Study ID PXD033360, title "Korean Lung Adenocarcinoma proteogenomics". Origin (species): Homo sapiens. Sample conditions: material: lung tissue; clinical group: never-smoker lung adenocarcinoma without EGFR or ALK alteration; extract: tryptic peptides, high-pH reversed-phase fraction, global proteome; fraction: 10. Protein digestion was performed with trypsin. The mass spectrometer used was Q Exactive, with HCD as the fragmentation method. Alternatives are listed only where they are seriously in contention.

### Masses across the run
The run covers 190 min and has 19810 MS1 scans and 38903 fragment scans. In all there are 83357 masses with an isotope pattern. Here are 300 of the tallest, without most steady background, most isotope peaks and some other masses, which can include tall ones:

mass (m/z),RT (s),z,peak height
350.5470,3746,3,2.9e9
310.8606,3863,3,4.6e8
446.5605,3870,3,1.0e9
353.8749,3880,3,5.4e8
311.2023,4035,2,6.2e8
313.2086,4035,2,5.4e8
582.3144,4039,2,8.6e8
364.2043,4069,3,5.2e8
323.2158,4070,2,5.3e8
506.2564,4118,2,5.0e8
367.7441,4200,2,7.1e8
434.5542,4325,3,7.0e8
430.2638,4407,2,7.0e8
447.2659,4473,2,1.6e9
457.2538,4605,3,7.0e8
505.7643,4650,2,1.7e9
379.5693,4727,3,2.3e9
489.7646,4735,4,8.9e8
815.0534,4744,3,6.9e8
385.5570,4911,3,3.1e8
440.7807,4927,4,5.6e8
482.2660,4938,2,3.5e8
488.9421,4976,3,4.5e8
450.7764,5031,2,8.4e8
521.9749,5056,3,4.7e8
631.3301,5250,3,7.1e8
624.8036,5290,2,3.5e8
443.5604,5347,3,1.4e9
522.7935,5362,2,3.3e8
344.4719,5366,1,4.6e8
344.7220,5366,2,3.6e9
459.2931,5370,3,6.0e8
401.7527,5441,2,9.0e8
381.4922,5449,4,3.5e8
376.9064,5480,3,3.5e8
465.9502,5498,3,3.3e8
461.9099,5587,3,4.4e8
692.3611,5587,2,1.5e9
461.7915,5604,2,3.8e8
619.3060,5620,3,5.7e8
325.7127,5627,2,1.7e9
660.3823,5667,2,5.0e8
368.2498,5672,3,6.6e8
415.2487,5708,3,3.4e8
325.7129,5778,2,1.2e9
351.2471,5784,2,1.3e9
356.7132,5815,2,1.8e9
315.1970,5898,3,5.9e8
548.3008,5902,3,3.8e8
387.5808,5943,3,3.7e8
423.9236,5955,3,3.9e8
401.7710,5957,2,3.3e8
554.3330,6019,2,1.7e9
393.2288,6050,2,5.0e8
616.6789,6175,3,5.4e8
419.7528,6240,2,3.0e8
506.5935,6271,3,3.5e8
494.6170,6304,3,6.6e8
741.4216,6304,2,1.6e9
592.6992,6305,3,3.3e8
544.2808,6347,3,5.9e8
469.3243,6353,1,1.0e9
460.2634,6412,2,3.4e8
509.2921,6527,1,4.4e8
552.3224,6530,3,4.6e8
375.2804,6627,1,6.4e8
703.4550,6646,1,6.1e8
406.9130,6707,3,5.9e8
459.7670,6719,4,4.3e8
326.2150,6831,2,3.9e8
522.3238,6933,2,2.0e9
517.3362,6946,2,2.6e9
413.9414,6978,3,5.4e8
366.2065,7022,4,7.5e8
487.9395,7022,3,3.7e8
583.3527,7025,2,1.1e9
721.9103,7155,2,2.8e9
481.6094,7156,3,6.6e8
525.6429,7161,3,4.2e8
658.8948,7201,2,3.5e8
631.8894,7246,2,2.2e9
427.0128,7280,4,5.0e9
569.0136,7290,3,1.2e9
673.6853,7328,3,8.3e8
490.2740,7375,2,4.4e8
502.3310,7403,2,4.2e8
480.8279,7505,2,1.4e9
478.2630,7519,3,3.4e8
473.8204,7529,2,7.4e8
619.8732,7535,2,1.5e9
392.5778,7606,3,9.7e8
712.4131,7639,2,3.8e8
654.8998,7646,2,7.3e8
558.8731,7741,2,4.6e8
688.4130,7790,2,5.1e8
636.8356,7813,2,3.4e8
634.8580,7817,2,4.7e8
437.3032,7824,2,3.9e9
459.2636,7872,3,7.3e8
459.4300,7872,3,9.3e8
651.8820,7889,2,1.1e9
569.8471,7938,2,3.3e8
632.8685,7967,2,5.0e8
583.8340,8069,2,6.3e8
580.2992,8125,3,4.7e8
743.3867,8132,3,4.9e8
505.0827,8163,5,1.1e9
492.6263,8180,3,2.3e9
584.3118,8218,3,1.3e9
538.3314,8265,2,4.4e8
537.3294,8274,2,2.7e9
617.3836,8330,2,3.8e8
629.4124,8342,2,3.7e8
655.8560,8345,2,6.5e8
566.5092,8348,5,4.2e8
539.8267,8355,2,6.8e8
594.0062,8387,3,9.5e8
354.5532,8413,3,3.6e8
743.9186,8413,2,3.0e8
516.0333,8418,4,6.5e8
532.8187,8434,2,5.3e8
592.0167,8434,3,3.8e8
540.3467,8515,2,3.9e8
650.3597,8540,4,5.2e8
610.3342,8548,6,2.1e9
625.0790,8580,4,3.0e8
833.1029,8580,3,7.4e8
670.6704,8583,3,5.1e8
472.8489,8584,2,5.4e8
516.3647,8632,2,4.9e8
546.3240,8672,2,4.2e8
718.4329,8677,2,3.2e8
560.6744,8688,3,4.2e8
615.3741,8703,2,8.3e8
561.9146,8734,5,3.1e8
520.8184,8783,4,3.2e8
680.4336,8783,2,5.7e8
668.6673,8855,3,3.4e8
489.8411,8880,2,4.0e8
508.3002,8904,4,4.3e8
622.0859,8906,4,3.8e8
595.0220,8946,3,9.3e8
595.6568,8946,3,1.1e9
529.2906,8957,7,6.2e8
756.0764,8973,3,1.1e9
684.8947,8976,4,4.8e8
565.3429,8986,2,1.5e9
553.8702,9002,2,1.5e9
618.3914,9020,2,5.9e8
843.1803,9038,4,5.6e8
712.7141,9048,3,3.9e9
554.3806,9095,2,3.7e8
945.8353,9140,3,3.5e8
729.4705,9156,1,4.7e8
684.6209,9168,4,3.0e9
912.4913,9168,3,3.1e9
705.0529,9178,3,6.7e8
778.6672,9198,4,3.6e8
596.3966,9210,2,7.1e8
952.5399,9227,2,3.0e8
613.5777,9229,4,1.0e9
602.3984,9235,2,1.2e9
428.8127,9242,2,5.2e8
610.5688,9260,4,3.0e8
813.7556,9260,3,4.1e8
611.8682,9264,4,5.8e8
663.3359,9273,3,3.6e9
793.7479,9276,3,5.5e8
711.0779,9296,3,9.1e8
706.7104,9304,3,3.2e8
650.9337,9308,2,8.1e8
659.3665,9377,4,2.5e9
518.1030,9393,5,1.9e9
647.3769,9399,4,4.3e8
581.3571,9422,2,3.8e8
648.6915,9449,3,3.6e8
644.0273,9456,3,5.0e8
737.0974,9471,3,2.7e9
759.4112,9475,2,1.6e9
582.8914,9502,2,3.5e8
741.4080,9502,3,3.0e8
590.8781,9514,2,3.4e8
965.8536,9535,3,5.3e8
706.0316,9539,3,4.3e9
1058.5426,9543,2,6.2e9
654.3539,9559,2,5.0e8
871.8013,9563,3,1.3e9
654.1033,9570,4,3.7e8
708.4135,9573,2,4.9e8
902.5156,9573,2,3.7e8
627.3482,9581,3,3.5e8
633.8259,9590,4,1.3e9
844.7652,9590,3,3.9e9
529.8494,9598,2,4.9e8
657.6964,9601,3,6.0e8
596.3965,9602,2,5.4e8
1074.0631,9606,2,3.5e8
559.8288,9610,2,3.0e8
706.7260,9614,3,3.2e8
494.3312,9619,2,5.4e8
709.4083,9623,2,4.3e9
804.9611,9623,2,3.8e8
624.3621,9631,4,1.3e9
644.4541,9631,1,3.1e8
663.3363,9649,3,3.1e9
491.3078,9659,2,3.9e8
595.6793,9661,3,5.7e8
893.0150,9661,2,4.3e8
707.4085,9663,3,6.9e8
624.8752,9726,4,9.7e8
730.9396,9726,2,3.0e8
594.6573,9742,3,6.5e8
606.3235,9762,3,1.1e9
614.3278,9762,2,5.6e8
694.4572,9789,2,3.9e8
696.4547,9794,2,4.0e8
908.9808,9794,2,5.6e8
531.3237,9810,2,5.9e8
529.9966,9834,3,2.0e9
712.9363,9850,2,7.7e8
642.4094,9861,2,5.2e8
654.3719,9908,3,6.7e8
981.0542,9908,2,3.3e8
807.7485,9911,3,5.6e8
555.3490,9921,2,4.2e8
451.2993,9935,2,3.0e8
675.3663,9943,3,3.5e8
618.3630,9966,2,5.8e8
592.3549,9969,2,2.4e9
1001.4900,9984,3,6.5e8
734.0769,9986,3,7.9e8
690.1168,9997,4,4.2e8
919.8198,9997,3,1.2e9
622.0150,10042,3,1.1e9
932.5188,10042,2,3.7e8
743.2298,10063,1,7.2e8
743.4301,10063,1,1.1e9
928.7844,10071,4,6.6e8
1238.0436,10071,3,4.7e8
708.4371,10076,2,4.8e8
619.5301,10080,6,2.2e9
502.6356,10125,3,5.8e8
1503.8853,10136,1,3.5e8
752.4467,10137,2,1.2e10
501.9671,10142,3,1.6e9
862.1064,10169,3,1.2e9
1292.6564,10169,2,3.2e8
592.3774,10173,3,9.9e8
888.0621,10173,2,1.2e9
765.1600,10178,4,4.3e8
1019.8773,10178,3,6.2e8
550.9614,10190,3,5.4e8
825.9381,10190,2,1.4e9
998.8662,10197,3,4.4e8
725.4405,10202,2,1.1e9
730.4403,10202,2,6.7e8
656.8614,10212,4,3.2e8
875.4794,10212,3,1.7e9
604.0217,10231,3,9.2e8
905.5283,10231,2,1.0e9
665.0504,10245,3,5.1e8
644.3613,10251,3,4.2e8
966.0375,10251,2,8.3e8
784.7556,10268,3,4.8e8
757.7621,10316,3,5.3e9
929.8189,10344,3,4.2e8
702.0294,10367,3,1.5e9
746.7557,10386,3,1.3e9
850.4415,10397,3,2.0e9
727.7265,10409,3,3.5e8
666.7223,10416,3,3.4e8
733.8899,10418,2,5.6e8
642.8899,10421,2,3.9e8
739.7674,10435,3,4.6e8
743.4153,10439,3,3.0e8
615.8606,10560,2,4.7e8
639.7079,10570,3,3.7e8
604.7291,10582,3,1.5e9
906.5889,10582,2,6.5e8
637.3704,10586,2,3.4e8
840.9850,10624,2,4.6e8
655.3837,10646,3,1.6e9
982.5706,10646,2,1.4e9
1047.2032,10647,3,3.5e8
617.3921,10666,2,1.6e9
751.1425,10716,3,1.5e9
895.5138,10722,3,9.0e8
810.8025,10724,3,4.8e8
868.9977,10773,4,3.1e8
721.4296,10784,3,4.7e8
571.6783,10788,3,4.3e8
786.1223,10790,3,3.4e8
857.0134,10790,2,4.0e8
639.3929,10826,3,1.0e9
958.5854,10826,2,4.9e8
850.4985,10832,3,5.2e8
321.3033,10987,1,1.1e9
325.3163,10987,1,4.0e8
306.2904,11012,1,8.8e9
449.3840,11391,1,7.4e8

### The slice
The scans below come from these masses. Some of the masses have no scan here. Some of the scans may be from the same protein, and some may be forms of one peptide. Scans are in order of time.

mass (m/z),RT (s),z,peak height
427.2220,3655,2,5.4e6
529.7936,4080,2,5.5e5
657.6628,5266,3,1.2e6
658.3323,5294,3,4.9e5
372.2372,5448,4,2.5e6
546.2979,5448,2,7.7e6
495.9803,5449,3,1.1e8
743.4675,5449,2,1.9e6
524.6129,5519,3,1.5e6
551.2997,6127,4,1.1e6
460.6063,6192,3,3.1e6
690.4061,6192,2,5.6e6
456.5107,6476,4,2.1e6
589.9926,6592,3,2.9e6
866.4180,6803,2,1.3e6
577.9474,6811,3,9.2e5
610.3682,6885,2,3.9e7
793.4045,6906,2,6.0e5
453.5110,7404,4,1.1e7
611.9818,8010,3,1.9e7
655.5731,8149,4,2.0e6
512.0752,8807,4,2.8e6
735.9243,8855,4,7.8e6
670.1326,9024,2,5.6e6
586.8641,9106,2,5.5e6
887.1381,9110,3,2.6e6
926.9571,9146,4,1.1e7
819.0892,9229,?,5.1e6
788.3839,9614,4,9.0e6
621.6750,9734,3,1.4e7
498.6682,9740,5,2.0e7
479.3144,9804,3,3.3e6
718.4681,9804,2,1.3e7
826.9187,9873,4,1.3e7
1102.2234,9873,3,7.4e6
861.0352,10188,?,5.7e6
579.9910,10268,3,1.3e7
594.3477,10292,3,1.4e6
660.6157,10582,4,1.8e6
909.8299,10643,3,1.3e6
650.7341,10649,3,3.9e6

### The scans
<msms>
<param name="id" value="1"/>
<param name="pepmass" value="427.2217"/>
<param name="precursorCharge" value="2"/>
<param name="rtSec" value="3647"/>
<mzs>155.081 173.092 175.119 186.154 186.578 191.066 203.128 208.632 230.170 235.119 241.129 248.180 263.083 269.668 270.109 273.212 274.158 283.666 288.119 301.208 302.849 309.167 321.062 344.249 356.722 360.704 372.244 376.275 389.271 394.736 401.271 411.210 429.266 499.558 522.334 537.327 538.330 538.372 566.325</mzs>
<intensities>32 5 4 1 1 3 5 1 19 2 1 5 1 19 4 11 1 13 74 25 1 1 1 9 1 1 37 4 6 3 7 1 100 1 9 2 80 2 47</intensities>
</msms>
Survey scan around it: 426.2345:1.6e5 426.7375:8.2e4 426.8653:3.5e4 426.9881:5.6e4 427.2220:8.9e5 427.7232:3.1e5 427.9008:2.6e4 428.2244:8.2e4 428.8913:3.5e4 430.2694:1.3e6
Peptide call: (+229.16)-AAGHPGD [98%]
Peak annotations: 155.081 internal PG; 191.066 y2; 230.170 whole tag; 235.119 internal HP; 270.109 y3-H2O; 273.212 a1; 283.666 b4++; 288.119 y3; 301.208 b1; 344.249 a2; 360.704 b6++; 372.244 b2; 401.271 a3; 429.266 b3; 538.330 a4; 566.325 b4

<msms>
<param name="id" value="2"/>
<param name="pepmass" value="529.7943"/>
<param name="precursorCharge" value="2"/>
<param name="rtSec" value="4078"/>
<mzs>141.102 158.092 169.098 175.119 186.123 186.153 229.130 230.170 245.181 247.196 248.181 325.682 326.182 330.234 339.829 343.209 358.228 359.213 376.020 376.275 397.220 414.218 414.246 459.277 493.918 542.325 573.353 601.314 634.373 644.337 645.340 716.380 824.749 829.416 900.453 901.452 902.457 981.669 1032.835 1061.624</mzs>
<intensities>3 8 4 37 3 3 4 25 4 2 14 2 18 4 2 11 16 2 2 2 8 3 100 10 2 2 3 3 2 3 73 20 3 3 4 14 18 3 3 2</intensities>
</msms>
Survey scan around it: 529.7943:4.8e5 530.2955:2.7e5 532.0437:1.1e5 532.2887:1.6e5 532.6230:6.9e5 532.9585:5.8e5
Peptide call: (+229.16)-QTADAPAR [95%]
Peak annotations: 141.102 internal AP-CO; 158.092 y1-NH3; 169.098 internal AP; 175.119 y1; 229.130 y2-NH3; 230.170 whole tag; 326.182 y3-NH3; 330.234 a1; 343.209 y3; 358.228 b1; 397.220 y4-NH3; 414.246 y4; 459.277 b2; 645.340 b4; 716.380 b5

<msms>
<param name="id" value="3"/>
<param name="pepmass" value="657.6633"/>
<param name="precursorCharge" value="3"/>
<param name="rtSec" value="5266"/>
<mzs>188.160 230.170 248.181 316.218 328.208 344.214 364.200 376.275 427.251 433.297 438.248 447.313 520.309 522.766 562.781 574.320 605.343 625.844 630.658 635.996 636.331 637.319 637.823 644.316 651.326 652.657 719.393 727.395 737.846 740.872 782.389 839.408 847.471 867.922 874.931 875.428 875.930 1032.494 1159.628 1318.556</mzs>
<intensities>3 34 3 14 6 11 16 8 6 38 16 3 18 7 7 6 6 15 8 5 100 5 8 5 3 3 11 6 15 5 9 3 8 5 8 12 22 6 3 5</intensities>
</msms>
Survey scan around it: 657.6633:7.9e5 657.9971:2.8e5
Peptide call: (+229.16)-NM(+15.99)FTNQDRNGDGK(+229.16) [99%]
Peak annotations: 230.170 whole tag; 316.218 a1; 344.214 b1; 376.275 y1; 427.251 b2-CH4SO; 433.297 y2; 438.248 y6++; 574.320 b3-CH4SO; 605.343 y4; 636.331 parent-CH4SO+++; 719.393 y5; 740.872 y11++; 1032.494 b7-CH4SO

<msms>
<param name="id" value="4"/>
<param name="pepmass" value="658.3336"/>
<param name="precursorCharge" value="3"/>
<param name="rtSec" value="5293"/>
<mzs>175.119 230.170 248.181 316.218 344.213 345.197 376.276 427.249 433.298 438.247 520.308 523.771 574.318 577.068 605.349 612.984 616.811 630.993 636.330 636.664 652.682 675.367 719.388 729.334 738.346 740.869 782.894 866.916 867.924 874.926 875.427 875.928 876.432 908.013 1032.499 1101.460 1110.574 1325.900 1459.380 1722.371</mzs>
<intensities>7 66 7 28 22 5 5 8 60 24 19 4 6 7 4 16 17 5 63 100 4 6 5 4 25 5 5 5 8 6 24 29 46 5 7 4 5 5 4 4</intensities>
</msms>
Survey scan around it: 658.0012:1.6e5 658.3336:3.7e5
Peptide call: (+229.16)-NM(+15.99)FTNQDRNGDGK(+229.16) selected as M+2 [99%]
Peak annotations: 230.170 whole tag; 316.218 a1; 344.213 b1; 376.276 y1; 427.249 b2-CH4SO; 433.298 y2; 438.247 y6++; 574.318 b3-CH4SO; 605.349 y4; 616.811 y9++; 636.330 parent-CH4SO+++; 636.664 parent-CH4SO+++ iso1; 675.367 b4-CH4SO; 719.388 y5; 740.869 y11++; 1032.499 b7-CH4SO

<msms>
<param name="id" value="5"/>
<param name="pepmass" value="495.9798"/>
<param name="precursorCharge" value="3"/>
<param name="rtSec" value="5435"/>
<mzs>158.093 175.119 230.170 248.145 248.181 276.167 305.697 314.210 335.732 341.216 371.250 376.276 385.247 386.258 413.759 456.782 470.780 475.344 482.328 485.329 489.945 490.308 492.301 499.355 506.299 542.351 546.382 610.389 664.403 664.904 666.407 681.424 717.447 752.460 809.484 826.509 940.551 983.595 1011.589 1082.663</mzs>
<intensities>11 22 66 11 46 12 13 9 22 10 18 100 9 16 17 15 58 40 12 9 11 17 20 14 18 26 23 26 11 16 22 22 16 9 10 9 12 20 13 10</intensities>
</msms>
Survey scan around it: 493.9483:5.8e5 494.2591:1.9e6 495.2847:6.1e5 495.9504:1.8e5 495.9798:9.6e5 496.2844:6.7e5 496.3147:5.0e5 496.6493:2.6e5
Peptide call: (+229.16)-RLQAAGNAVK(+229.16) [99%]
Peak annotations: 230.170 whole tag; 305.697 b3-NH3++; 314.210 b3++; 341.216 b4-NH3++; 376.276 y1; 385.247 b5++; 413.759 b6++; 470.780 b7++; 475.344 y2; 482.328 b2-NH3; 490.308 parent-NH3+++; 499.355 b2; 506.299 b8++; 546.382 y3; 610.389 b3-NH3; 681.424 b4-NH3; 717.447 y5; 752.460 b5-NH3; 809.484 b6-NH3; 826.509 b6; 940.551 b7; 983.595 a8; 1011.589 b8

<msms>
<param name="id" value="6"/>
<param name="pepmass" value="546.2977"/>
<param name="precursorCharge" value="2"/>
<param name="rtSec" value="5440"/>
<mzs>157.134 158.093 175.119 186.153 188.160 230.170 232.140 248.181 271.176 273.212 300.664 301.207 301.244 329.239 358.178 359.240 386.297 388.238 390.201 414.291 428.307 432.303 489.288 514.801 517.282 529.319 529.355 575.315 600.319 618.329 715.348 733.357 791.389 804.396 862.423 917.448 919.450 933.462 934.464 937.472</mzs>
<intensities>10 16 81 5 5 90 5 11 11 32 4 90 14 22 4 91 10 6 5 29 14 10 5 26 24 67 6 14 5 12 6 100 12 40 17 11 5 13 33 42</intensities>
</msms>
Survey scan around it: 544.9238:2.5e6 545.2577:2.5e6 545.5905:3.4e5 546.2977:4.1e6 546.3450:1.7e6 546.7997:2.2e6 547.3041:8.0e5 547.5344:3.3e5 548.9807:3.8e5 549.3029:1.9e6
Peptide call: (+229.16)-ASETDALR [99%]
Peak annotations: 158.093 y1-NH3; 175.119 y1; 230.170 whole tag; 271.176 y2-NH3; 273.212 a1; 301.207 b1; 359.240 y3; 388.238 b2; 489.288 a3; 517.282 b3; 575.315 y5; 600.319 b4-H2O; 618.329 b4; 715.348 b5-H2O; 733.357 b5; 791.389 y7; 804.396 b6

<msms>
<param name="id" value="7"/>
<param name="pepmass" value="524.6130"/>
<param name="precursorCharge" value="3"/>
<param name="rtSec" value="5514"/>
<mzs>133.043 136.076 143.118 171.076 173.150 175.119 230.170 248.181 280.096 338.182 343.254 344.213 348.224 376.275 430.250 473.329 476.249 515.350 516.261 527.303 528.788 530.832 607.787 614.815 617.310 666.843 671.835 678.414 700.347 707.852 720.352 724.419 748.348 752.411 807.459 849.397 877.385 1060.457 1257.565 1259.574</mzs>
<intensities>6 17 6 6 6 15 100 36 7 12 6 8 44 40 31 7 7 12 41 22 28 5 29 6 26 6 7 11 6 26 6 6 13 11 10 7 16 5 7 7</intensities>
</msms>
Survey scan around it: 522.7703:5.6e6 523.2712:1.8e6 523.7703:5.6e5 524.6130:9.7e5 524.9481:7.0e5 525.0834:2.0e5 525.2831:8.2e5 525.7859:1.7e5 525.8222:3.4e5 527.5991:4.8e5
Peptide call: (+229.16)-NGDTMEYRK(+229.16) [99%]
Peak annotations: 136.076 imm(Y); 230.170 whole tag; 344.213 b1; 348.224 y3++; 376.275 y1; 515.350 y2-NH3; 516.261 b3; 528.788 y6++; 614.815 y8++; 617.310 b4; 678.414 y3-NH3; 720.352 a5; 748.348 b5; 807.459 y4-NH3; 849.397 a6; 877.385 b6

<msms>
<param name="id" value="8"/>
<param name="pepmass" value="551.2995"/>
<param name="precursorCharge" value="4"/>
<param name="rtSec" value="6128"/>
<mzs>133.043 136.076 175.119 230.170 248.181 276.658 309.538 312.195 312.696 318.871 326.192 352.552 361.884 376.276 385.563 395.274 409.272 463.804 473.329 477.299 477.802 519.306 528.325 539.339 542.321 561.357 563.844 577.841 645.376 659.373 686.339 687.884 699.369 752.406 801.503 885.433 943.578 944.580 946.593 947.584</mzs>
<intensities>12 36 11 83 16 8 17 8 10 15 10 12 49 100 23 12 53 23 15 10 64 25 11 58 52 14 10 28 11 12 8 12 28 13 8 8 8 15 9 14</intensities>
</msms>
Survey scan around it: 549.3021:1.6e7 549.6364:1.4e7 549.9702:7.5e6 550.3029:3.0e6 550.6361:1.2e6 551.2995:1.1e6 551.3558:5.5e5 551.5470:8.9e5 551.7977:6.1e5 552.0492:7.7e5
Peptide call: (+229.16)-VMK(+229.16)HEAYGEC(+57.02)YK(+229.16) [99%]
Peak annotations: 133.043 imm(C(cam)); 136.076 imm(Y); 230.170 whole tag; 318.871 b4+++; 361.884 b5+++; 376.276 y1; 385.563 b6+++; 409.272 b3++; 477.802 b4++; 539.339 y2; 542.321 b5++; 577.841 b6++; 659.373 b7++; 687.884 b8++; 699.369 y3; 752.406 b9++; 885.433 y5

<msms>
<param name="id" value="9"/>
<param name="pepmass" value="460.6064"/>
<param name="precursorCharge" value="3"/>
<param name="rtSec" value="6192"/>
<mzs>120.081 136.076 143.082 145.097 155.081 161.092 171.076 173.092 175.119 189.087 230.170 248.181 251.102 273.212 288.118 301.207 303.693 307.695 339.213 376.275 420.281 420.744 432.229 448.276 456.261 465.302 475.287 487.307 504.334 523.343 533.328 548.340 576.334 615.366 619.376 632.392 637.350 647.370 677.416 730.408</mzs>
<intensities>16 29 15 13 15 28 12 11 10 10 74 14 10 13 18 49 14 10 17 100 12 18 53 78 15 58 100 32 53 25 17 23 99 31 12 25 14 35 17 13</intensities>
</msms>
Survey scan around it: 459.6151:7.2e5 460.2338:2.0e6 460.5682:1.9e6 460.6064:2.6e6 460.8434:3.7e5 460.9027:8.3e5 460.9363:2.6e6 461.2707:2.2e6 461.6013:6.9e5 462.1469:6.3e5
Peptide call: (+229.16)-AFQATQQK(+229.16) [99%]
Peak annotations: 120.081 imm(F); 145.097 internal AT-CO; 155.081 internal AT-H2O; 173.092 internal AT; 230.170 whole tag; 273.212 a1; 301.207 b1; 376.275 y1; 420.281 a2; 448.276 b2; 487.307 y2-NH3; 504.334 y2; 548.340 a3; 576.334 b3; 615.366 y3-NH3; 619.376 a4; 632.392 y3; 647.370 b4; 730.408 b5-H2O

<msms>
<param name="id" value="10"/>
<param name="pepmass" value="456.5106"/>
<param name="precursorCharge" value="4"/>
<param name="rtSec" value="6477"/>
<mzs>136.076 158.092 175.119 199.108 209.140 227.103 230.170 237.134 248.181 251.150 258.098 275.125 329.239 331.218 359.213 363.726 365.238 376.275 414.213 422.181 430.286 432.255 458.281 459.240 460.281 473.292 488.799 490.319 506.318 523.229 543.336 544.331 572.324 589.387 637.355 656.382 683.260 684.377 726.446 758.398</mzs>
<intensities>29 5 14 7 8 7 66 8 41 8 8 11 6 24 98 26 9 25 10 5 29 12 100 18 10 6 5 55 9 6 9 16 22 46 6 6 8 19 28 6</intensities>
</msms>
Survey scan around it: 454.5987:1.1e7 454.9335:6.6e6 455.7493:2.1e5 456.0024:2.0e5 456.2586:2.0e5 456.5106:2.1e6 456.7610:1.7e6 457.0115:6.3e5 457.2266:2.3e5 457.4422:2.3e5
Peptide call: (+229.16)-EVPEYLHHVNK(+229.16) [99%]
Peak annotations: 136.076 imm(Y); 199.108 internal PE-CO; 209.140 internal HV-CO; 227.103 internal PE; 230.170 whole tag; 237.134 internal HV; 251.150 internal LH; 275.125 internal HH; 331.218 a1; 359.213 b1; 363.726 y4++; 376.275 y1; 414.213 internal YLH; 430.286 a2; 432.255 y5++; 458.281 b2; 473.292 y2-NH3; 488.799 y6++; 490.319 y2; 589.387 y3; 656.382 a4; 684.377 b4; 726.446 y4

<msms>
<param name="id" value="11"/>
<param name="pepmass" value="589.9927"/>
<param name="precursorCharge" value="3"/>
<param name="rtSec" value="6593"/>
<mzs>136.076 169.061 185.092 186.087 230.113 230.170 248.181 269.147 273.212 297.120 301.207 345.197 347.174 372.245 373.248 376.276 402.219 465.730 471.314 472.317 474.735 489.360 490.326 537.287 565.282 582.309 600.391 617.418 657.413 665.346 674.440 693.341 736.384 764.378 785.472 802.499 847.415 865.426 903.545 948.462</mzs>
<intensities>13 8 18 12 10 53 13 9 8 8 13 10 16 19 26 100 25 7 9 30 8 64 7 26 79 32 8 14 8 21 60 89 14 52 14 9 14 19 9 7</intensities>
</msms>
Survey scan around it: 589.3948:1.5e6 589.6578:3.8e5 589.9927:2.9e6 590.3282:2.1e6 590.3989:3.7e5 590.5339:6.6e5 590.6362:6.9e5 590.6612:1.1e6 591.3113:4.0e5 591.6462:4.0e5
Peptide call: (+229.16)-DGYQATTQGQLK(+229.16) [99%]
Peak annotations: 136.076 imm(Y); 186.087 internal QG; 230.113 internal TQ; 230.170 whole tag; 345.197 b1; 376.276 y1; 402.219 b2; 489.360 y2; 537.287 a3; 565.282 b3; 600.391 y3-NH3; 617.418 y3; 657.413 y4-NH3; 665.346 a4; 674.440 y4; 693.341 b4; 736.384 a5; 764.378 b5; 785.472 y5-NH3; 802.499 y5; 847.415 b6-H2O; 865.426 b6; 903.545 y6; 948.462 b7-H2O

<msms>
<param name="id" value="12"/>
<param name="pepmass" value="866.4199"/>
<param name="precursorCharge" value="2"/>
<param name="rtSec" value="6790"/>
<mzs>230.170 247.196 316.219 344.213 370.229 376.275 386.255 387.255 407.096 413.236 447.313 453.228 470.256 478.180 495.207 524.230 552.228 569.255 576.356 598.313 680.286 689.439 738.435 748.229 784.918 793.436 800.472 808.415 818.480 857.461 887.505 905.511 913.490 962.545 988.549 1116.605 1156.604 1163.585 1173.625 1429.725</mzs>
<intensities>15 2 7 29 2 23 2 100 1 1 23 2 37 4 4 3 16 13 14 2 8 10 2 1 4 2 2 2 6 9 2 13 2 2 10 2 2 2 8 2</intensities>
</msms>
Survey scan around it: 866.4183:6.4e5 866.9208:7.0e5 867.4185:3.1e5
Peptide call: (+229.16)-NC(+47.98)GQM(+15.99)SEIEAK(+229.16) [90%]
Peak annotations: 230.170 whole tag; 316.219 a1; 344.213 b1; 376.275 y1; 447.313 y2; 478.180 b2-NH3; 495.207 b2; 524.230 a3; 552.228 b3; 576.356 y3; 680.286 b4; 689.439 y4; 800.472 y5-H2O; 818.480 y5; 887.505 y6-H2O; 905.511 y6; 988.549 y7-CH4SO; 1116.605 y8-CH4SO; 1163.585 y8-NH3; 1173.625 y9-CH4SO

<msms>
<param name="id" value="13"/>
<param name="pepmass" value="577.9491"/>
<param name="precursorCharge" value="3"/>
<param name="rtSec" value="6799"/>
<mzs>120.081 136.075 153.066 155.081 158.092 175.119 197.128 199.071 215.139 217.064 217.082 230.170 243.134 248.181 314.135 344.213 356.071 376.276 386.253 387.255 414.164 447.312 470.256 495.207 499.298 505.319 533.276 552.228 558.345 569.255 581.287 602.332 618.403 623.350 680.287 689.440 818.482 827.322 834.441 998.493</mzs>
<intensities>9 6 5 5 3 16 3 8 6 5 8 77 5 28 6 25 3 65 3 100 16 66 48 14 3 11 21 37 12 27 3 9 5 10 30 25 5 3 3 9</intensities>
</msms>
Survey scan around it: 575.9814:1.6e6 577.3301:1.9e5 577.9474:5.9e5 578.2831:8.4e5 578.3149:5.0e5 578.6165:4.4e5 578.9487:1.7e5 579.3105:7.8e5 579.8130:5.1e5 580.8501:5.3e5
Same neutral mass as scan 12, at another charge and at about the same time. The peaks in common include that scan's b1, b2, b3, b4, y1, y2, y4 and y5.
Peptide call: (+229.16)-NC(+47.98)GQM(+15.99)SEIEAK(+229.16) [90%]
Peak annotations: 230.170 whole tag; 344.213 b1; 376.276 y1; 447.312 y2; 495.207 b2; 552.228 b3; 558.345 y3-H2O; 680.287 b4; 689.440 y4; 818.482 y5; 827.322 b5

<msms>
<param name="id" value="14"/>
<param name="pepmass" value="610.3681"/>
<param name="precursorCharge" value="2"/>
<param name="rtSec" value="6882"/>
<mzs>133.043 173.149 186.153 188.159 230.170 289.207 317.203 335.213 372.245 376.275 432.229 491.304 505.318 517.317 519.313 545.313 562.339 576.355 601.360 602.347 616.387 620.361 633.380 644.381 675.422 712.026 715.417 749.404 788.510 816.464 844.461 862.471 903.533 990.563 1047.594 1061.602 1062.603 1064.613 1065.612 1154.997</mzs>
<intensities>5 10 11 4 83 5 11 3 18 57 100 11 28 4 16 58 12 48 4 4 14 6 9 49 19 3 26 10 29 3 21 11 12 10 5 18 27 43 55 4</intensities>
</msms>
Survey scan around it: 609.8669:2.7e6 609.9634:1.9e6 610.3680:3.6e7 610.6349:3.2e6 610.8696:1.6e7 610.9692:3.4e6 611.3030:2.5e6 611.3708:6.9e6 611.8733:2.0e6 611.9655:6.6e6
Peptide call: (+229.16)-SDLVAEK(+229.16) [99%]
Peak annotations: 230.170 whole tag; 289.207 a1; 317.203 b1; 376.275 y1; 432.229 b2; 505.318 y2; 517.317 a3; 545.313 b3; 576.355 y3; 601.360 parent-H2O++; 616.387 a4; 644.381 b4; 675.422 y4; 715.417 b5; 788.510 y5; 816.464 a6; 844.461 b6; 903.533 y6

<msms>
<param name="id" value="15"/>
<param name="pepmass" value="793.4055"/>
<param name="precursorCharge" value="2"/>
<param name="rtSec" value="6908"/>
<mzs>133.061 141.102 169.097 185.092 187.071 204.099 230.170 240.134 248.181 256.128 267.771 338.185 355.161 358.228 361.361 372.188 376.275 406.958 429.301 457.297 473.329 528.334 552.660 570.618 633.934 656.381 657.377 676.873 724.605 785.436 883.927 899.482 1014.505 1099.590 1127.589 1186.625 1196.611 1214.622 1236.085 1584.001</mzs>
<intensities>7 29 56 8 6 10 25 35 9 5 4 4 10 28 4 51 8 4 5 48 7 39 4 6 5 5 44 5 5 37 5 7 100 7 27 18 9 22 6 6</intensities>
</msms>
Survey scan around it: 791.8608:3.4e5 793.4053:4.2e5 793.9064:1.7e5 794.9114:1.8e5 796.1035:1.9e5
Peptide call: (+229.16)-QVAEQGGDLSPAAN [99%]
Peak annotations: 133.061 y1; 141.102 internal PA-CO; 169.097 internal PA; 185.092 internal SP; 187.071 y2-NH3; 204.099 y2; 230.170 whole tag; 240.134 internal PAA; 256.128 internal SPA; 355.161 y4-NH3; 358.228 b1; 372.188 y4; 429.301 a2; 457.297 b2; 528.334 b3; 657.377 b4; 785.436 b5; 899.482 b7; 1014.505 b8; 1099.590 a9; 1127.589 b9; 1186.625 a10; 1196.611 b10-H2O; 1214.622 b10

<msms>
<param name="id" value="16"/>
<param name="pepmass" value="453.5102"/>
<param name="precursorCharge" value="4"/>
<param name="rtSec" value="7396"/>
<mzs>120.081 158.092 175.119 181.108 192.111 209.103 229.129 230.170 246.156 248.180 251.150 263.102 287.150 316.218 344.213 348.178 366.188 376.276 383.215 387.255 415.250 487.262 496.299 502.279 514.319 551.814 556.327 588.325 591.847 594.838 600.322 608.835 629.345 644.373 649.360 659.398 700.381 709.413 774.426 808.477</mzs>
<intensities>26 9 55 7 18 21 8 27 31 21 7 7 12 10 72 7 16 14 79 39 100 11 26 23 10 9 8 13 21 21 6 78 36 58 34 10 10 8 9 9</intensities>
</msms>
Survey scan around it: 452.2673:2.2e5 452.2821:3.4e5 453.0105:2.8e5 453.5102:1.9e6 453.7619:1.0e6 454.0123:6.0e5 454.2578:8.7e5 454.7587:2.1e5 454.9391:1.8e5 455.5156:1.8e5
Peptide call: (+229.16)-NAVDAFRVNVIHAR [99%]
Peak annotations: 120.081 imm(F); 158.092 y1-NH3; 175.119 y1; 181.108 internal HA-CO; 192.111 y3++; 209.103 internal HA; 229.129 y2-NH3; 230.170 whole tag; 246.156 y2; 251.150 internal IH; 316.218 a1; 344.213 b1; 366.188 y3-NH3; 383.215 y3; 387.255 a2; 415.250 b2; 496.299 y4; 502.279 b7++; 514.319 b3; 551.814 b8++; 556.327 y9++; 591.847 y10++; 600.322 b9-NH3++; 608.835 b9++; 629.345 b4; 649.360 y11++; 700.381 b5; 709.413 y6; 808.477 y7

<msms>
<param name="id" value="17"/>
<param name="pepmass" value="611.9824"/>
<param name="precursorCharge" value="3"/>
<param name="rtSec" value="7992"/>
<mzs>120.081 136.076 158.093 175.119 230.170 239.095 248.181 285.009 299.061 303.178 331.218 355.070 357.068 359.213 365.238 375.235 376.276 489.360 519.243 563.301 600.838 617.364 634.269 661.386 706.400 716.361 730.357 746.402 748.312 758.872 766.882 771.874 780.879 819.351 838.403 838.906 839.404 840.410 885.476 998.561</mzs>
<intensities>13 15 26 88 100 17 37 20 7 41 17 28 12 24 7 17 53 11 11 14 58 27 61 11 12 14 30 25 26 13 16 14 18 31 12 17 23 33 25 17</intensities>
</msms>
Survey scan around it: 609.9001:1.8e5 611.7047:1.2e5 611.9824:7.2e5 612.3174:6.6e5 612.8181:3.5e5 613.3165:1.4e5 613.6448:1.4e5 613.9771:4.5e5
Peptide call: (+229.16)-EC(+57.02)DNALRELETVR [99%]
Peak annotations: 158.093 y1-NH3; 175.119 y1; 230.170 whole tag; 331.218 a1; 359.213 b1; 375.235 y3; 519.243 b2; 600.838 y10++; 617.364 y5; 634.269 b3; 730.357 b10++; 746.402 y6; 748.312 b4; 771.874 b11-H2O++; 780.879 b11++; 819.351 b5; 885.476 y7-NH3; 998.561 y8-NH3

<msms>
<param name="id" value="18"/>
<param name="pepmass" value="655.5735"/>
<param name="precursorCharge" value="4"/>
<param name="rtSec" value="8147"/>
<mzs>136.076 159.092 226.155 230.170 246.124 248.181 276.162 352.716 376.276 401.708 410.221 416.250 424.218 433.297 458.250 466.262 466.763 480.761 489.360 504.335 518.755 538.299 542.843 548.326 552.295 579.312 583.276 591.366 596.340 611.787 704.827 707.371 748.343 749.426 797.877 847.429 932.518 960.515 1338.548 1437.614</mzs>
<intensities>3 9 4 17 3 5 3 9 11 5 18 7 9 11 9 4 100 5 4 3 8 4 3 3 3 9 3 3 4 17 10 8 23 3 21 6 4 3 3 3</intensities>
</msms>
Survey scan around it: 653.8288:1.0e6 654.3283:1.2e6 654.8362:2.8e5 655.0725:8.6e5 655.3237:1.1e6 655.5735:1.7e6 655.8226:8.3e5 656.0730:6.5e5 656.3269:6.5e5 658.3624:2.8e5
Peptide call: (+229.16)-WYQM(+15.99)GIVSWGEGC(+57.02)DRDGK(+229.16) selected as M+1 [90%]
Peak annotations: 136.076 imm(Y); 159.092 imm(W); 230.170 whole tag; 352.716 y4++; 376.276 y1; 416.250 b1; 433.297 y2; 518.755 y7++; 548.326 y3; 579.312 b2; 583.276 y8++; 611.787 y9++; 704.827 y10++; 707.371 b3; 748.343 y11++; 797.877 y12++; 847.429 b5-CH4SO; 960.515 b6-CH4SO

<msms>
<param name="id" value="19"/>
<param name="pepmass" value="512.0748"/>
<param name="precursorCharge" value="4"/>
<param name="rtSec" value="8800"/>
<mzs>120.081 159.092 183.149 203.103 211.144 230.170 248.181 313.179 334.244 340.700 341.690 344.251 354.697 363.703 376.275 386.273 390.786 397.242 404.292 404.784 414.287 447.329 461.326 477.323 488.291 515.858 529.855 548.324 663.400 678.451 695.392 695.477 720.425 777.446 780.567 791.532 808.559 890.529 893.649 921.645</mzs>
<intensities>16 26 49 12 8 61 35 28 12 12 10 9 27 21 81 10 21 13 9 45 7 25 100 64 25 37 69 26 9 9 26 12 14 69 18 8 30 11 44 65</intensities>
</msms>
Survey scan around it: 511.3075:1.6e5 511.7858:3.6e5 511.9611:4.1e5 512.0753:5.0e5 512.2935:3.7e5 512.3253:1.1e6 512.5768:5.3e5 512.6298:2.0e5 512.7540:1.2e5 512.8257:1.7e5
Peptide call: (+229.16)-RPVLLLHPLGGWTK(+229.16) [99%]
Peak annotations: 159.092 imm(W); 183.149 internal PL-CO; 211.144 internal PL; 230.170 whole tag; 376.275 y1; 386.273 b1; 404.784 b5++; 461.326 b6++; 477.323 y2; 529.855 b7++; 663.400 y3; 678.451 b4-NH3; 695.477 b4; 720.425 y4; 777.446 y5; 780.567 a5; 791.532 b5-NH3; 808.559 b5; 890.529 y6; 893.649 a6; 921.645 b6

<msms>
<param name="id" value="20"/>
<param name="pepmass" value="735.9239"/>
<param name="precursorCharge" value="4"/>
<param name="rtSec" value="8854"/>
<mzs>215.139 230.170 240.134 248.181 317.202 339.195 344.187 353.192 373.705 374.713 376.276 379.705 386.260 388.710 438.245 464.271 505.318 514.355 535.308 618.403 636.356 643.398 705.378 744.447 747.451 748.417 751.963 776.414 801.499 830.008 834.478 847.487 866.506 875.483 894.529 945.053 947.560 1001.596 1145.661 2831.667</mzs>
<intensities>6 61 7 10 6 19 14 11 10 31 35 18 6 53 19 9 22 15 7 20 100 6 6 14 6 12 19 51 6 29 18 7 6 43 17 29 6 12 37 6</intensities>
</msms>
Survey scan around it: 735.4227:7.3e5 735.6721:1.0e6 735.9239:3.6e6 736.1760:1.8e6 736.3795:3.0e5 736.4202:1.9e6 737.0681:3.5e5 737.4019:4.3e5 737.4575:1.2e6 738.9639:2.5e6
Peptide call: (+229.16)-SFAM(+15.99)SAVITEGVK(+229.16)PTLSELEK(+229.16) [90%]
Peak annotations: 230.170 whole tag; 317.202 b1; 376.276 y1; 464.271 b2; 505.318 y2; 514.355 internal GVK(+229.16); 535.308 b3; 618.403 y3; 643.398 internal EGVK(+229.16); 705.378 b5-CH4SO; 747.451 y4; 751.963 y9++; 776.414 b6-CH4SO; 801.499 y10++; 830.008 y11++; 834.478 y5; 875.483 b7-CH4SO; 894.529 y12++; 945.053 y13++; 947.560 y6; 1001.596 y14++; 1145.661 y8

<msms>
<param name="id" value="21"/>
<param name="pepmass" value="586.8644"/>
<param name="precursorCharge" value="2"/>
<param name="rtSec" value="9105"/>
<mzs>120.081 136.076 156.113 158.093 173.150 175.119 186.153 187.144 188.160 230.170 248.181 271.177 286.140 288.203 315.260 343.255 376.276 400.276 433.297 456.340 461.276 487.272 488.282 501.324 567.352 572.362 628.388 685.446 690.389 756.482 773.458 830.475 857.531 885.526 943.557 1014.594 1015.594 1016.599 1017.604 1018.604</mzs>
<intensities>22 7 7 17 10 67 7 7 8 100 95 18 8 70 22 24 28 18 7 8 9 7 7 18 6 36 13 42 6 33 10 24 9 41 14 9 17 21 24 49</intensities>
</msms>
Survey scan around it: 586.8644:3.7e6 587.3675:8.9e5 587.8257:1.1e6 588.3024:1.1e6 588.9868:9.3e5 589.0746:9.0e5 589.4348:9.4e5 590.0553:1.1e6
Peptide call: (+229.16)-LGTALAELR [99%]
Peak annotations: 158.093 y1-NH3; 175.119 y1; 230.170 whole tag; 271.177 y2-NH3; 288.203 y2; 315.260 a1; 343.255 b1; 400.276 b2; 488.282 y4; 501.324 b3; 572.362 b4; 685.446 b5; 756.482 b6; 773.458 y7; 830.475 y8; 857.531 a7; 885.526 b7

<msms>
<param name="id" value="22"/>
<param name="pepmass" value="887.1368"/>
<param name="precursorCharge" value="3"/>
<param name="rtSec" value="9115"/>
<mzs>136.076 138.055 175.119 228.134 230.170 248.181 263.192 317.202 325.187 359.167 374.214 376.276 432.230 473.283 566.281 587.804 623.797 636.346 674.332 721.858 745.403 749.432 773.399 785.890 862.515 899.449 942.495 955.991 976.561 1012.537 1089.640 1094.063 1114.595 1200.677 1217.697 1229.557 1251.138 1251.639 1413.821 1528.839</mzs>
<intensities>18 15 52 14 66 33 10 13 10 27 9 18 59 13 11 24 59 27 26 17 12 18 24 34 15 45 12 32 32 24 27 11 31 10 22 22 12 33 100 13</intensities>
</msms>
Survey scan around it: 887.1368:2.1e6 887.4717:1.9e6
Peptide call: (+229.16)-SDQNVDSRDPVQLNLLYVQAR [99%]
Peak annotations: 136.076 imm(Y); 175.119 y1; 228.134 internal VQ; 230.170 whole tag; 317.202 b1; 325.187 internal PVQ; 359.167 internal DSR; 374.214 y3; 432.230 b2; 473.283 y4; 566.281 b8++; 623.797 b9++; 636.346 y5; 674.332 b4; 721.858 b11++; 745.403 a5; 749.432 y6; 773.399 b5; 785.890 b12++; 862.515 y7; 899.449 b14++; 955.991 b15++; 976.561 y8; 1012.537 b16++; 1089.640 y9; 1094.063 b17++; 1114.595 y19++; 1200.677 y10-NH3; 1217.697 y10; 1229.557 b9-NH3; 1413.821 y12; 1528.839 y13

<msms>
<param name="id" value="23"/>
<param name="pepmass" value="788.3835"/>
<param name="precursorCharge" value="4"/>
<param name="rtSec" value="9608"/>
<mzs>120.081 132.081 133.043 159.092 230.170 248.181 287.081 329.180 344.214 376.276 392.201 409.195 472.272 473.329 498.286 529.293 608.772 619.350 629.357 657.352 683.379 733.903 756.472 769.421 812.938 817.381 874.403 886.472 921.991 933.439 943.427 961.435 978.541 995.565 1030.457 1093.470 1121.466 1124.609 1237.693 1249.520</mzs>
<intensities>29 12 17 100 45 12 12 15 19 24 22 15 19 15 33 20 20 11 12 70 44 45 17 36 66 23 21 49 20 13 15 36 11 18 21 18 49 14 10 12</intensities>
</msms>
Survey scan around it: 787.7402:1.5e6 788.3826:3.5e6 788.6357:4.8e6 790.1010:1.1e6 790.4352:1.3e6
Peptide call: (+229.16)-NQGQC(+57.02)GSC(+57.02)WAFSATGALEGQMFRK(+229.16) selected as M+1 [99%]
Peak annotations: 120.081 imm(F); 133.043 imm(C(cam)); 159.092 imm(W); 230.170 whole tag; 344.214 b1; 376.276 y1; 472.272 b2; 498.286 y6++; 529.293 b3; 619.350 y8++; 629.357 a4; 657.352 b4; 683.379 y10++; 733.903 y11++; 769.421 y12++; 812.938 y13++; 817.381 b5; 874.403 b6; 886.472 y14++; 921.991 y15++; 933.439 a7; 943.427 b7-H2O; 961.435 b7; 978.541 y6-NH3; 995.565 y6; 1093.470 a8; 1121.466 b8; 1124.609 y7; 1237.693 y8

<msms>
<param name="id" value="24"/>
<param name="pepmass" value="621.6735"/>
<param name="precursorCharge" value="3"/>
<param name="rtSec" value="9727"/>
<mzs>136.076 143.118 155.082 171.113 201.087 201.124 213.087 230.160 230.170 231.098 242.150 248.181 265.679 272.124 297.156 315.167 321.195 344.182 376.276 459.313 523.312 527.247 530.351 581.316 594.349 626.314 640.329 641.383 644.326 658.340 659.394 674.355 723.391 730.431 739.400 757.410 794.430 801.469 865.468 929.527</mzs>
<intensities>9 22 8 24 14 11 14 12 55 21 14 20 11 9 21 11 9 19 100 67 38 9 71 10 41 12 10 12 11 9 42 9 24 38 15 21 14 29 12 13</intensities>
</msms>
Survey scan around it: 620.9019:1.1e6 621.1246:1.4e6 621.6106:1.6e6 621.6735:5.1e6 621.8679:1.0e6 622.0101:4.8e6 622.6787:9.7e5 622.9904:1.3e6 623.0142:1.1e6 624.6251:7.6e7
Peptide call: VAGSVTELIQAAEAM(+15.99)K(+229.16) [99%]
Peak annotations: 143.118 a2; 171.113 b2; 201.087 internal AE; 201.124 internal VT; 213.087 internal TE-H2O; 230.170 whole tag; 231.098 internal TE; 242.150 internal IQ; 272.124 internal AAE; 297.156 b4-H2O; 315.167 b4; 344.182 internal TEL; 376.276 y1; 459.313 y2-CH4SO; 523.312 y2; 530.351 y3-CH4SO; 594.349 y3; 626.314 b7-H2O; 644.326 b7; 659.394 y4-CH4SO; 723.391 y4; 730.431 y5-CH4SO; 739.400 b8-H2O; 757.410 b8; 794.430 y5; 801.469 y6-CH4SO; 865.468 y6; 929.527 y7-CH4SO

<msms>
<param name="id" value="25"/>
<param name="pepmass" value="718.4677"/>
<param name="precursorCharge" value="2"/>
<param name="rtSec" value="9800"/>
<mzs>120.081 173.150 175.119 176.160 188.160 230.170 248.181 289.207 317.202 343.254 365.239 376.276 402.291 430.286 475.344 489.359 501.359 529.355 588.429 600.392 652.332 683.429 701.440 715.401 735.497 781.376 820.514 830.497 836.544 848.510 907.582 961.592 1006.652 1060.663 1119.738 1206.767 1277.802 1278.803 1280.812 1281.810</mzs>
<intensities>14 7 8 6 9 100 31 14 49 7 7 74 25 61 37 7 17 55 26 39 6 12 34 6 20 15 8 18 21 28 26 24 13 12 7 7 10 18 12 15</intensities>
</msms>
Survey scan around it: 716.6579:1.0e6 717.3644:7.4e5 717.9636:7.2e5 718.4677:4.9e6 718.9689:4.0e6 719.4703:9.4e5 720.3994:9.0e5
Peptide call: (+229.16)-SLVATFIVK(+229.16) [99%]
Peak annotations: 120.081 imm(F); 230.170 whole tag; 289.207 a1; 317.202 b1; 376.276 y1; 402.291 a2; 430.286 b2; 475.344 y2; 501.359 a3; 529.355 b3; 588.429 y3; 600.392 b4; 683.429 b5-H2O; 701.440 b5; 735.497 y4; 820.514 a6; 830.497 b6-H2O; 836.544 y5; 848.510 b6; 907.582 y6; 961.592 b7; 1006.652 y7; 1060.663 b8; 1119.738 y8

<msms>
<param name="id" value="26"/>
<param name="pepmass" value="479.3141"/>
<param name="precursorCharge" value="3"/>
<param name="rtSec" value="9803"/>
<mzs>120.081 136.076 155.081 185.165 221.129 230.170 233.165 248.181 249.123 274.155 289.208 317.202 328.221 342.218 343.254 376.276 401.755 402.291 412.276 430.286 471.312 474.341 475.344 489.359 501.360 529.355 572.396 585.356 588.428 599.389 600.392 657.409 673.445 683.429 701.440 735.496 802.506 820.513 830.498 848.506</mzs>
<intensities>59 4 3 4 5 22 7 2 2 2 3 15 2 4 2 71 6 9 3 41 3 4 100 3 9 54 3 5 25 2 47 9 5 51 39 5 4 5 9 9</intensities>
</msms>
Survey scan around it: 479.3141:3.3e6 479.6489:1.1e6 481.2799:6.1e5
The same neutral mass as scan 25, at another charge and at about the same time. Shared peaks include scan 25's b3, b4, b5, b6, y1, y2, y3 and y4.
Peptide call: (+229.16)-SLVATFIVK(+229.16) [99%]
Peak annotations: 120.081 imm(F); 221.129 internal TF-CO; 230.170 whole tag; 249.123 internal TF; 289.208 a1; 317.202 b1; 376.276 y1; 402.291 a2; 412.276 b2-H2O; 430.286 b2; 475.344 y2; 501.360 a3; 529.355 b3; 572.396 a4; 588.428 y3; 600.392 b4; 673.445 a5; 683.429 b5-H2O; 701.440 b5; 735.496 y4; 820.513 a6; 830.498 b6-H2O; 848.506 b6

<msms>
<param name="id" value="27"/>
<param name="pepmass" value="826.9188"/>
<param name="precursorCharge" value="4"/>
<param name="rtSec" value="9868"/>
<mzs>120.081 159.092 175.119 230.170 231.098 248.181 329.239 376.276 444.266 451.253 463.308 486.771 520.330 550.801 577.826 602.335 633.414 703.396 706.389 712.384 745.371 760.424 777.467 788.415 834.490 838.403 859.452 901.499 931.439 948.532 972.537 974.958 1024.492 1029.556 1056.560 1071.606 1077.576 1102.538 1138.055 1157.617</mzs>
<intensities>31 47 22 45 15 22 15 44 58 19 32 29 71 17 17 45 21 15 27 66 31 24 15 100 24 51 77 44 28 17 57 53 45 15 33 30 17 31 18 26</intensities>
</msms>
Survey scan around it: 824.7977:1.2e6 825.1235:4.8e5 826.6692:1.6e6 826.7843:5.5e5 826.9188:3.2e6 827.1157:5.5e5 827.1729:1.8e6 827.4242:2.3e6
Peptide call: (+229.16)-VN(+0.98)GTWLQAGVVSWGEGC(+57.02)AQPNRPGIYTR selected as M+1 [90%]
Peak annotations: 159.092 imm(W); 175.119 y1; 230.170 whole tag; 329.239 b1; 444.266 b2; 602.335 b4; 706.389 y6; 745.371 y13++; 760.424 a5; 788.415 b5; 838.403 y15++; 901.499 b6; 931.439 y16++; 974.958 y17++; 1024.492 y18++; 1029.556 b7; 1056.560 y9-NH3; 1102.538 y20++; 1138.055 y21++; 1157.617 b9

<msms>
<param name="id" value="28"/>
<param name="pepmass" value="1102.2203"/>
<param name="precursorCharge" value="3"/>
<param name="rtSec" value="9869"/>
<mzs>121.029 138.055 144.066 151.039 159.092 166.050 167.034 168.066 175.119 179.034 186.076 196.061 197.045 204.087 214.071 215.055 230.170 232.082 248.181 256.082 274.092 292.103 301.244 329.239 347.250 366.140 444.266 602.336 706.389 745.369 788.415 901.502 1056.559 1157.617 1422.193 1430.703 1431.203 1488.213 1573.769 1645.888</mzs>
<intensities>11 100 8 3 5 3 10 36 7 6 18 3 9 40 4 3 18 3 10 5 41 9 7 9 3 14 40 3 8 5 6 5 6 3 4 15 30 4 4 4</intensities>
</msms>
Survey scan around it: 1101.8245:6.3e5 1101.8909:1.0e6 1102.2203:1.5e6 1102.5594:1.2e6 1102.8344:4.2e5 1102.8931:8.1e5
Peptide call: (+229.16)-VN(+0.98)GTWLQAGVVSWGEGC(+57.02)AQPNRPGIYTR selected as M+1 [80%]
Peak annotations: 159.092 imm(W); 175.119 y1; 230.170 whole tag; 301.244 a1; 329.239 b1; 444.266 b2; 602.336 b4; 706.389 y6; 745.369 y13++; 788.415 b5; 901.502 b6; 1056.559 y9-NH3; 1157.617 b9; 1422.193 y26-NH3++; 1430.703 y26++; 1431.203 y26++ iso1; 1488.213 y27++

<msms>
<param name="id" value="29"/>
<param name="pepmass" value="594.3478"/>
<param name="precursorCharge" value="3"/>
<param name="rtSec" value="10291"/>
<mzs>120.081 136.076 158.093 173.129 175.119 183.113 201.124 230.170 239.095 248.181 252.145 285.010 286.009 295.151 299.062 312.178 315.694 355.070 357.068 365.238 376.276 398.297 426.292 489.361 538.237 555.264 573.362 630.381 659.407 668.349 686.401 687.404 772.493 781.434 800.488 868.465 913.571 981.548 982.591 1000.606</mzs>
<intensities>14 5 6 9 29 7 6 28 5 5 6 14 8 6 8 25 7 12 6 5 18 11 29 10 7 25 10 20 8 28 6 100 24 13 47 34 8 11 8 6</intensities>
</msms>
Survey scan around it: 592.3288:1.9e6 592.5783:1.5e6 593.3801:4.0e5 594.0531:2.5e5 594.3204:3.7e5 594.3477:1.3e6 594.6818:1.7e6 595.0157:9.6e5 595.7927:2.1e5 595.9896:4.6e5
Peptide call: (+229.16)-PVFGGILSLINEHR [99%]
Peak annotations: 120.081 imm(F); 158.093 y1-NH3; 173.129 internal LS-CO; 175.119 y1; 183.113 internal LS-H2O; 201.124 internal LS; 230.170 whole tag; 295.151 y2-NH3; 312.178 y2; 398.297 a2; 426.292 b2; 538.237 y4-NH3; 555.264 y4; 573.362 b3; 630.381 b4; 659.407 a5; 668.349 y5; 687.404 b5; 772.493 a6; 781.434 y6; 800.488 b6; 868.465 y7; 913.571 b7; 981.548 y8; 982.591 b8-H2O; 1000.606 b8

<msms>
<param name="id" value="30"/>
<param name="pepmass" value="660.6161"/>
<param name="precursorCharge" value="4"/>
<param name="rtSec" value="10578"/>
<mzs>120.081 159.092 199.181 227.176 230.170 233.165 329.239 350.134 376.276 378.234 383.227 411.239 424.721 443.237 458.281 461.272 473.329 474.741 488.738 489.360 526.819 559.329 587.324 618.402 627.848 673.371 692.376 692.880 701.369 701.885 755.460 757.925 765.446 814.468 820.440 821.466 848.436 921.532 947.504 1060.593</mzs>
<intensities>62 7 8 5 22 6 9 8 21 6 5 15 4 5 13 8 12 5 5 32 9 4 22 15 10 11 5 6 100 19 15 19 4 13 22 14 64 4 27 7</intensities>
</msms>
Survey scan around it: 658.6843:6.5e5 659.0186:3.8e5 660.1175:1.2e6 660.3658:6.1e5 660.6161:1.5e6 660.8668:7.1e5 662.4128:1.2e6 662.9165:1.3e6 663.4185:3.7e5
Peptide call: (+229.16)-VEENFVILFSDLTM(+15.99)HELK(+229.16) selected as M+1 [90%]
Peak annotations: 120.081 imm(F); 199.181 internal IL-CO; 227.176 internal IL; 230.170 whole tag; 329.239 b1; 350.134 internal FSD; 376.276 y1; 378.234 y4++; 443.237 y5-NH3++; 458.281 b2; 489.360 y2; 559.329 a3; 587.324 b3; 618.402 y3; 673.371 a4; 701.369 b4; 755.460 y4; 820.440 a5; 848.436 b5; 947.504 b6; 1060.593 b7

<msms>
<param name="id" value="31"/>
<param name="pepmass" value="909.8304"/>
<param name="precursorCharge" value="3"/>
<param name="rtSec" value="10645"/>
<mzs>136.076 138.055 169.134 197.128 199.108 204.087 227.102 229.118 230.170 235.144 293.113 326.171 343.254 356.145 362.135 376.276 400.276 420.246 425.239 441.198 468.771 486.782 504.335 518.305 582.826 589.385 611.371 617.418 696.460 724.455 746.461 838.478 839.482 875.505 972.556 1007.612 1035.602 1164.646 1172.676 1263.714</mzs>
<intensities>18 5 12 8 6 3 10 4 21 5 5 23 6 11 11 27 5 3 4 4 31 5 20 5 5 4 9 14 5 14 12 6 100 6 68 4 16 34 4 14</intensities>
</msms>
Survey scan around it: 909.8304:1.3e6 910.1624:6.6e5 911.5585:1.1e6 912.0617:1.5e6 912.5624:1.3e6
Peptide call: (+229.16)-LGPGGLDPVEVYESLPEELQK(+229.16) [99%]
Peak annotations: 136.076 imm(Y); 169.134 internal PV-CO; 197.128 internal PV; 199.108 internal PE-CO; 227.102 internal PE; 229.118 internal LD; 230.170 whole tag; 293.113 internal YE; 326.171 internal LDP; 343.254 b1; 356.145 internal PEE; 376.276 y1; 400.276 b2; 425.239 internal LDPV; 441.198 internal DPVE; 486.782 y6++; 504.335 y2; 611.371 b5; 617.418 y3; 696.460 a6; 724.455 b6; 746.461 y4; 839.482 b7; 875.505 y5; 972.556 y6; 1007.612 a9; 1035.602 b9; 1164.646 b10; 1172.676 y8; 1263.714 b11

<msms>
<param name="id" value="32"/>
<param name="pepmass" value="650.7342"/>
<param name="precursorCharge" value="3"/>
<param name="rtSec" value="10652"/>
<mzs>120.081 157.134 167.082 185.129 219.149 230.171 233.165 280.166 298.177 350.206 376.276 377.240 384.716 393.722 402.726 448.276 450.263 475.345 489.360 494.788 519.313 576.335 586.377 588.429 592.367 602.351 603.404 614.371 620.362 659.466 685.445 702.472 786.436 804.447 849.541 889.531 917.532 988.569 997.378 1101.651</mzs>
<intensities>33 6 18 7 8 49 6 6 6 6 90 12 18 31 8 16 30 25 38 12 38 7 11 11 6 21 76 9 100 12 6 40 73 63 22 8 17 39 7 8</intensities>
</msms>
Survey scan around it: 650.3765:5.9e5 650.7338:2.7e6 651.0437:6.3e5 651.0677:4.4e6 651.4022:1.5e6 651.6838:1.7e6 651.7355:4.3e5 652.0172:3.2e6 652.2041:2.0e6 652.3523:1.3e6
Peptide call: (+229.16)-FAATPSLALFVNLK(+229.16) [99%]
Peak annotations: 120.081 imm(F); 157.134 internal LA-CO; 185.129 internal LA; 230.171 whole tag; 280.166 internal PSL-H2O; 298.177 internal PSL; 376.276 y1; 377.240 b1; 448.276 b2; 489.360 y2; 519.313 b3; 586.377 y3-NH3; 592.367 a4; 602.351 b4-H2O; 603.404 y3; 620.362 b4; 685.445 y4-NH3; 702.472 y4; 786.436 b6-H2O; 804.447 b6; 849.541 y5; 889.531 a7; 917.532 b7; 988.569 b8; 1101.651 b9

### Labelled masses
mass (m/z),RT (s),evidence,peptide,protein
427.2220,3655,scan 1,(+229.16)-AAGHPGD,TLN1
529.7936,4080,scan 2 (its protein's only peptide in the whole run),(+229.16)-QTADAPAR,AMOTL2 (rests on one peptide)
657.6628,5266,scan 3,(+229.16)-NM(+15.99)FTNQDRNGDGK(+229.16),FKBP9 (or a close relative)
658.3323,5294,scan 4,(+229.16)-NM(+15.99)FTNQDRNGDGK(+229.16) selected as M+2,FKBP9 (or a close relative)
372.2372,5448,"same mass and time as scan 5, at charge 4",(+229.16)-RLQAAGNAVK(+229.16),TLN1 (or a close relative)
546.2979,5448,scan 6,(+229.16)-ASETDALR,EIF4G3
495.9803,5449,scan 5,(+229.16)-RLQAAGNAVK(+229.16),TLN1 (or a close relative)
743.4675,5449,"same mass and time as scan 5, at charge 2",(+229.16)-RLQAAGNAVK(+229.16),TLN1 (or a close relative)
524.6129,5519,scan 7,(+229.16)-NGDTMEYRK(+229.16),TLN1
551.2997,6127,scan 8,(+229.16)-VMK(+229.16)HEAYGEC(+57.02)YK(+229.16),COL6A2
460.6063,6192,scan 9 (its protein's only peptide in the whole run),(+229.16)-AFQATQQK(+229.16),SETD7 (rests on one peptide)
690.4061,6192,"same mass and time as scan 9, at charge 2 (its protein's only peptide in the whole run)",(+229.16)-AFQATQQK(+229.16),SETD7 (rests on one peptide)
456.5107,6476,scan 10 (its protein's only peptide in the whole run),(+229.16)-EVPEYLHHVNK(+229.16),CUL4B (rests on one peptide)
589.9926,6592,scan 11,(+229.16)-DGYQATTQGQLK(+229.16),DOCK1
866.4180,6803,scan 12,(+229.16)-NC(+47.98)GQM(+15.99)SEIEAK(+229.16),TLN1
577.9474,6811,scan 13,(+229.16)-NC(+47.98)GQM(+15.99)SEIEAK(+229.16),TLN1
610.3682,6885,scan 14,(+229.16)-SDLVAEK(+229.16),COL6A2
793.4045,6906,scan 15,(+229.16)-QVAEQGGDLSPAAN,STK10
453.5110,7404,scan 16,(+229.16)-NAVDAFRVNVIHAR,AP2M1
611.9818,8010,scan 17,(+229.16)-EC(+57.02)DNALRELETVR,TLN1
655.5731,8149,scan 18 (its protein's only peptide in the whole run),(+229.16)-WYQM(+15.99)GIVSWGEGC(+57.02)DRDGK(+229.16) selected as M+1,F2 (rests on one peptide)
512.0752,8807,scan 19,(+229.16)-RPVLLLHPLGGWTK(+229.16),PAPSS1
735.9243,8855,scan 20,(+229.16)-SFAM(+15.99)SAVITEGVK(+229.16)PTLSELEK(+229.16),SUPT5H
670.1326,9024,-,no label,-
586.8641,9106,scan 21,(+229.16)-LGTALAELR,TLN1
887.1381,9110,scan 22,(+229.16)-SDQNVDSRDPVQLNLLYVQAR,TLN1 (or a close relative)
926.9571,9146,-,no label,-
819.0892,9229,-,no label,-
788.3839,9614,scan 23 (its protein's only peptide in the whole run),(+229.16)-NQGQC(+57.02)GSC(+57.02)WAFSATGALEGQMFRK(+229.16) selected as M+1,CTSL (rests on one peptide)
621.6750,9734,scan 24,VAGSVTELIQAAEAM(+15.99)K(+229.16),TLN1
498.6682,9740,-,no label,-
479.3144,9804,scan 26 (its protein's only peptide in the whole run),(+229.16)-SLVATFIVK(+229.16),PDS5B (rests on one peptide)
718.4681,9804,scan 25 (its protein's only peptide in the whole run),(+229.16)-SLVATFIVK(+229.16),PDS5B (rests on one peptide)
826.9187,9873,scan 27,(+229.16)-VN(+0.98)GTWLQAGVVSWGEGC(+57.02)AQPNRPGIYTR selected as M+1,TPSB2 (or a close relative)
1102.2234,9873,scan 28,(+229.16)-VN(+0.98)GTWLQAGVVSWGEGC(+57.02)AQPNRPGIYTR selected as M+1 (uncertain),"TPSB2 (or a close relative), if the peptide is right"
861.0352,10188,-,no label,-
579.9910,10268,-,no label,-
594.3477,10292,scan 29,(+229.16)-PVFGGILSLINEHR,TPP1
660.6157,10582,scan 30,(+229.16)-VEENFVILFSDLTM(+15.99)HELK(+229.16) selected as M+1,SUPT5H
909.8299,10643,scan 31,(+229.16)-LGPGGLDPVEVYESLPEELQK(+229.16),CDC37
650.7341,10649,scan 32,(+229.16)-FAATPSLALFVNLK(+229.16),DOCK1

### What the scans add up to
- Scans 1, 5, 7, 12, 13, 17, 21, 22 and 24: 8 peptides of Talin-1 (TLN1, Q9Y490). These scans cover residues 75-83, 200-220, 285-295, 1027-1035, 1172-1178, 1362-1374, 2276-2291 and 2455-2464 of its 2541 residues. 2 of the peptides could also come from a close relative.
- Scans 8 and 14: 2 peptides of Collagen alpha-2(VI) chain (COL6A2, P12110). These scans cover residues 237-248 and 790-796 of its 1019 residues.
- Scans 11 and 32: 2 peptides of Dedicator of cytokinesis protein 1 (DOCK1, Q14185). These scans cover residues 217-230 and 1262-1273 of its 1865 residues.
- Scans 20 and 30: 2 peptides of Transcription elongation factor SPT5 (SUPT5H, O00267). These scans cover residues 375-395 and 495-512 of its 1087 residues.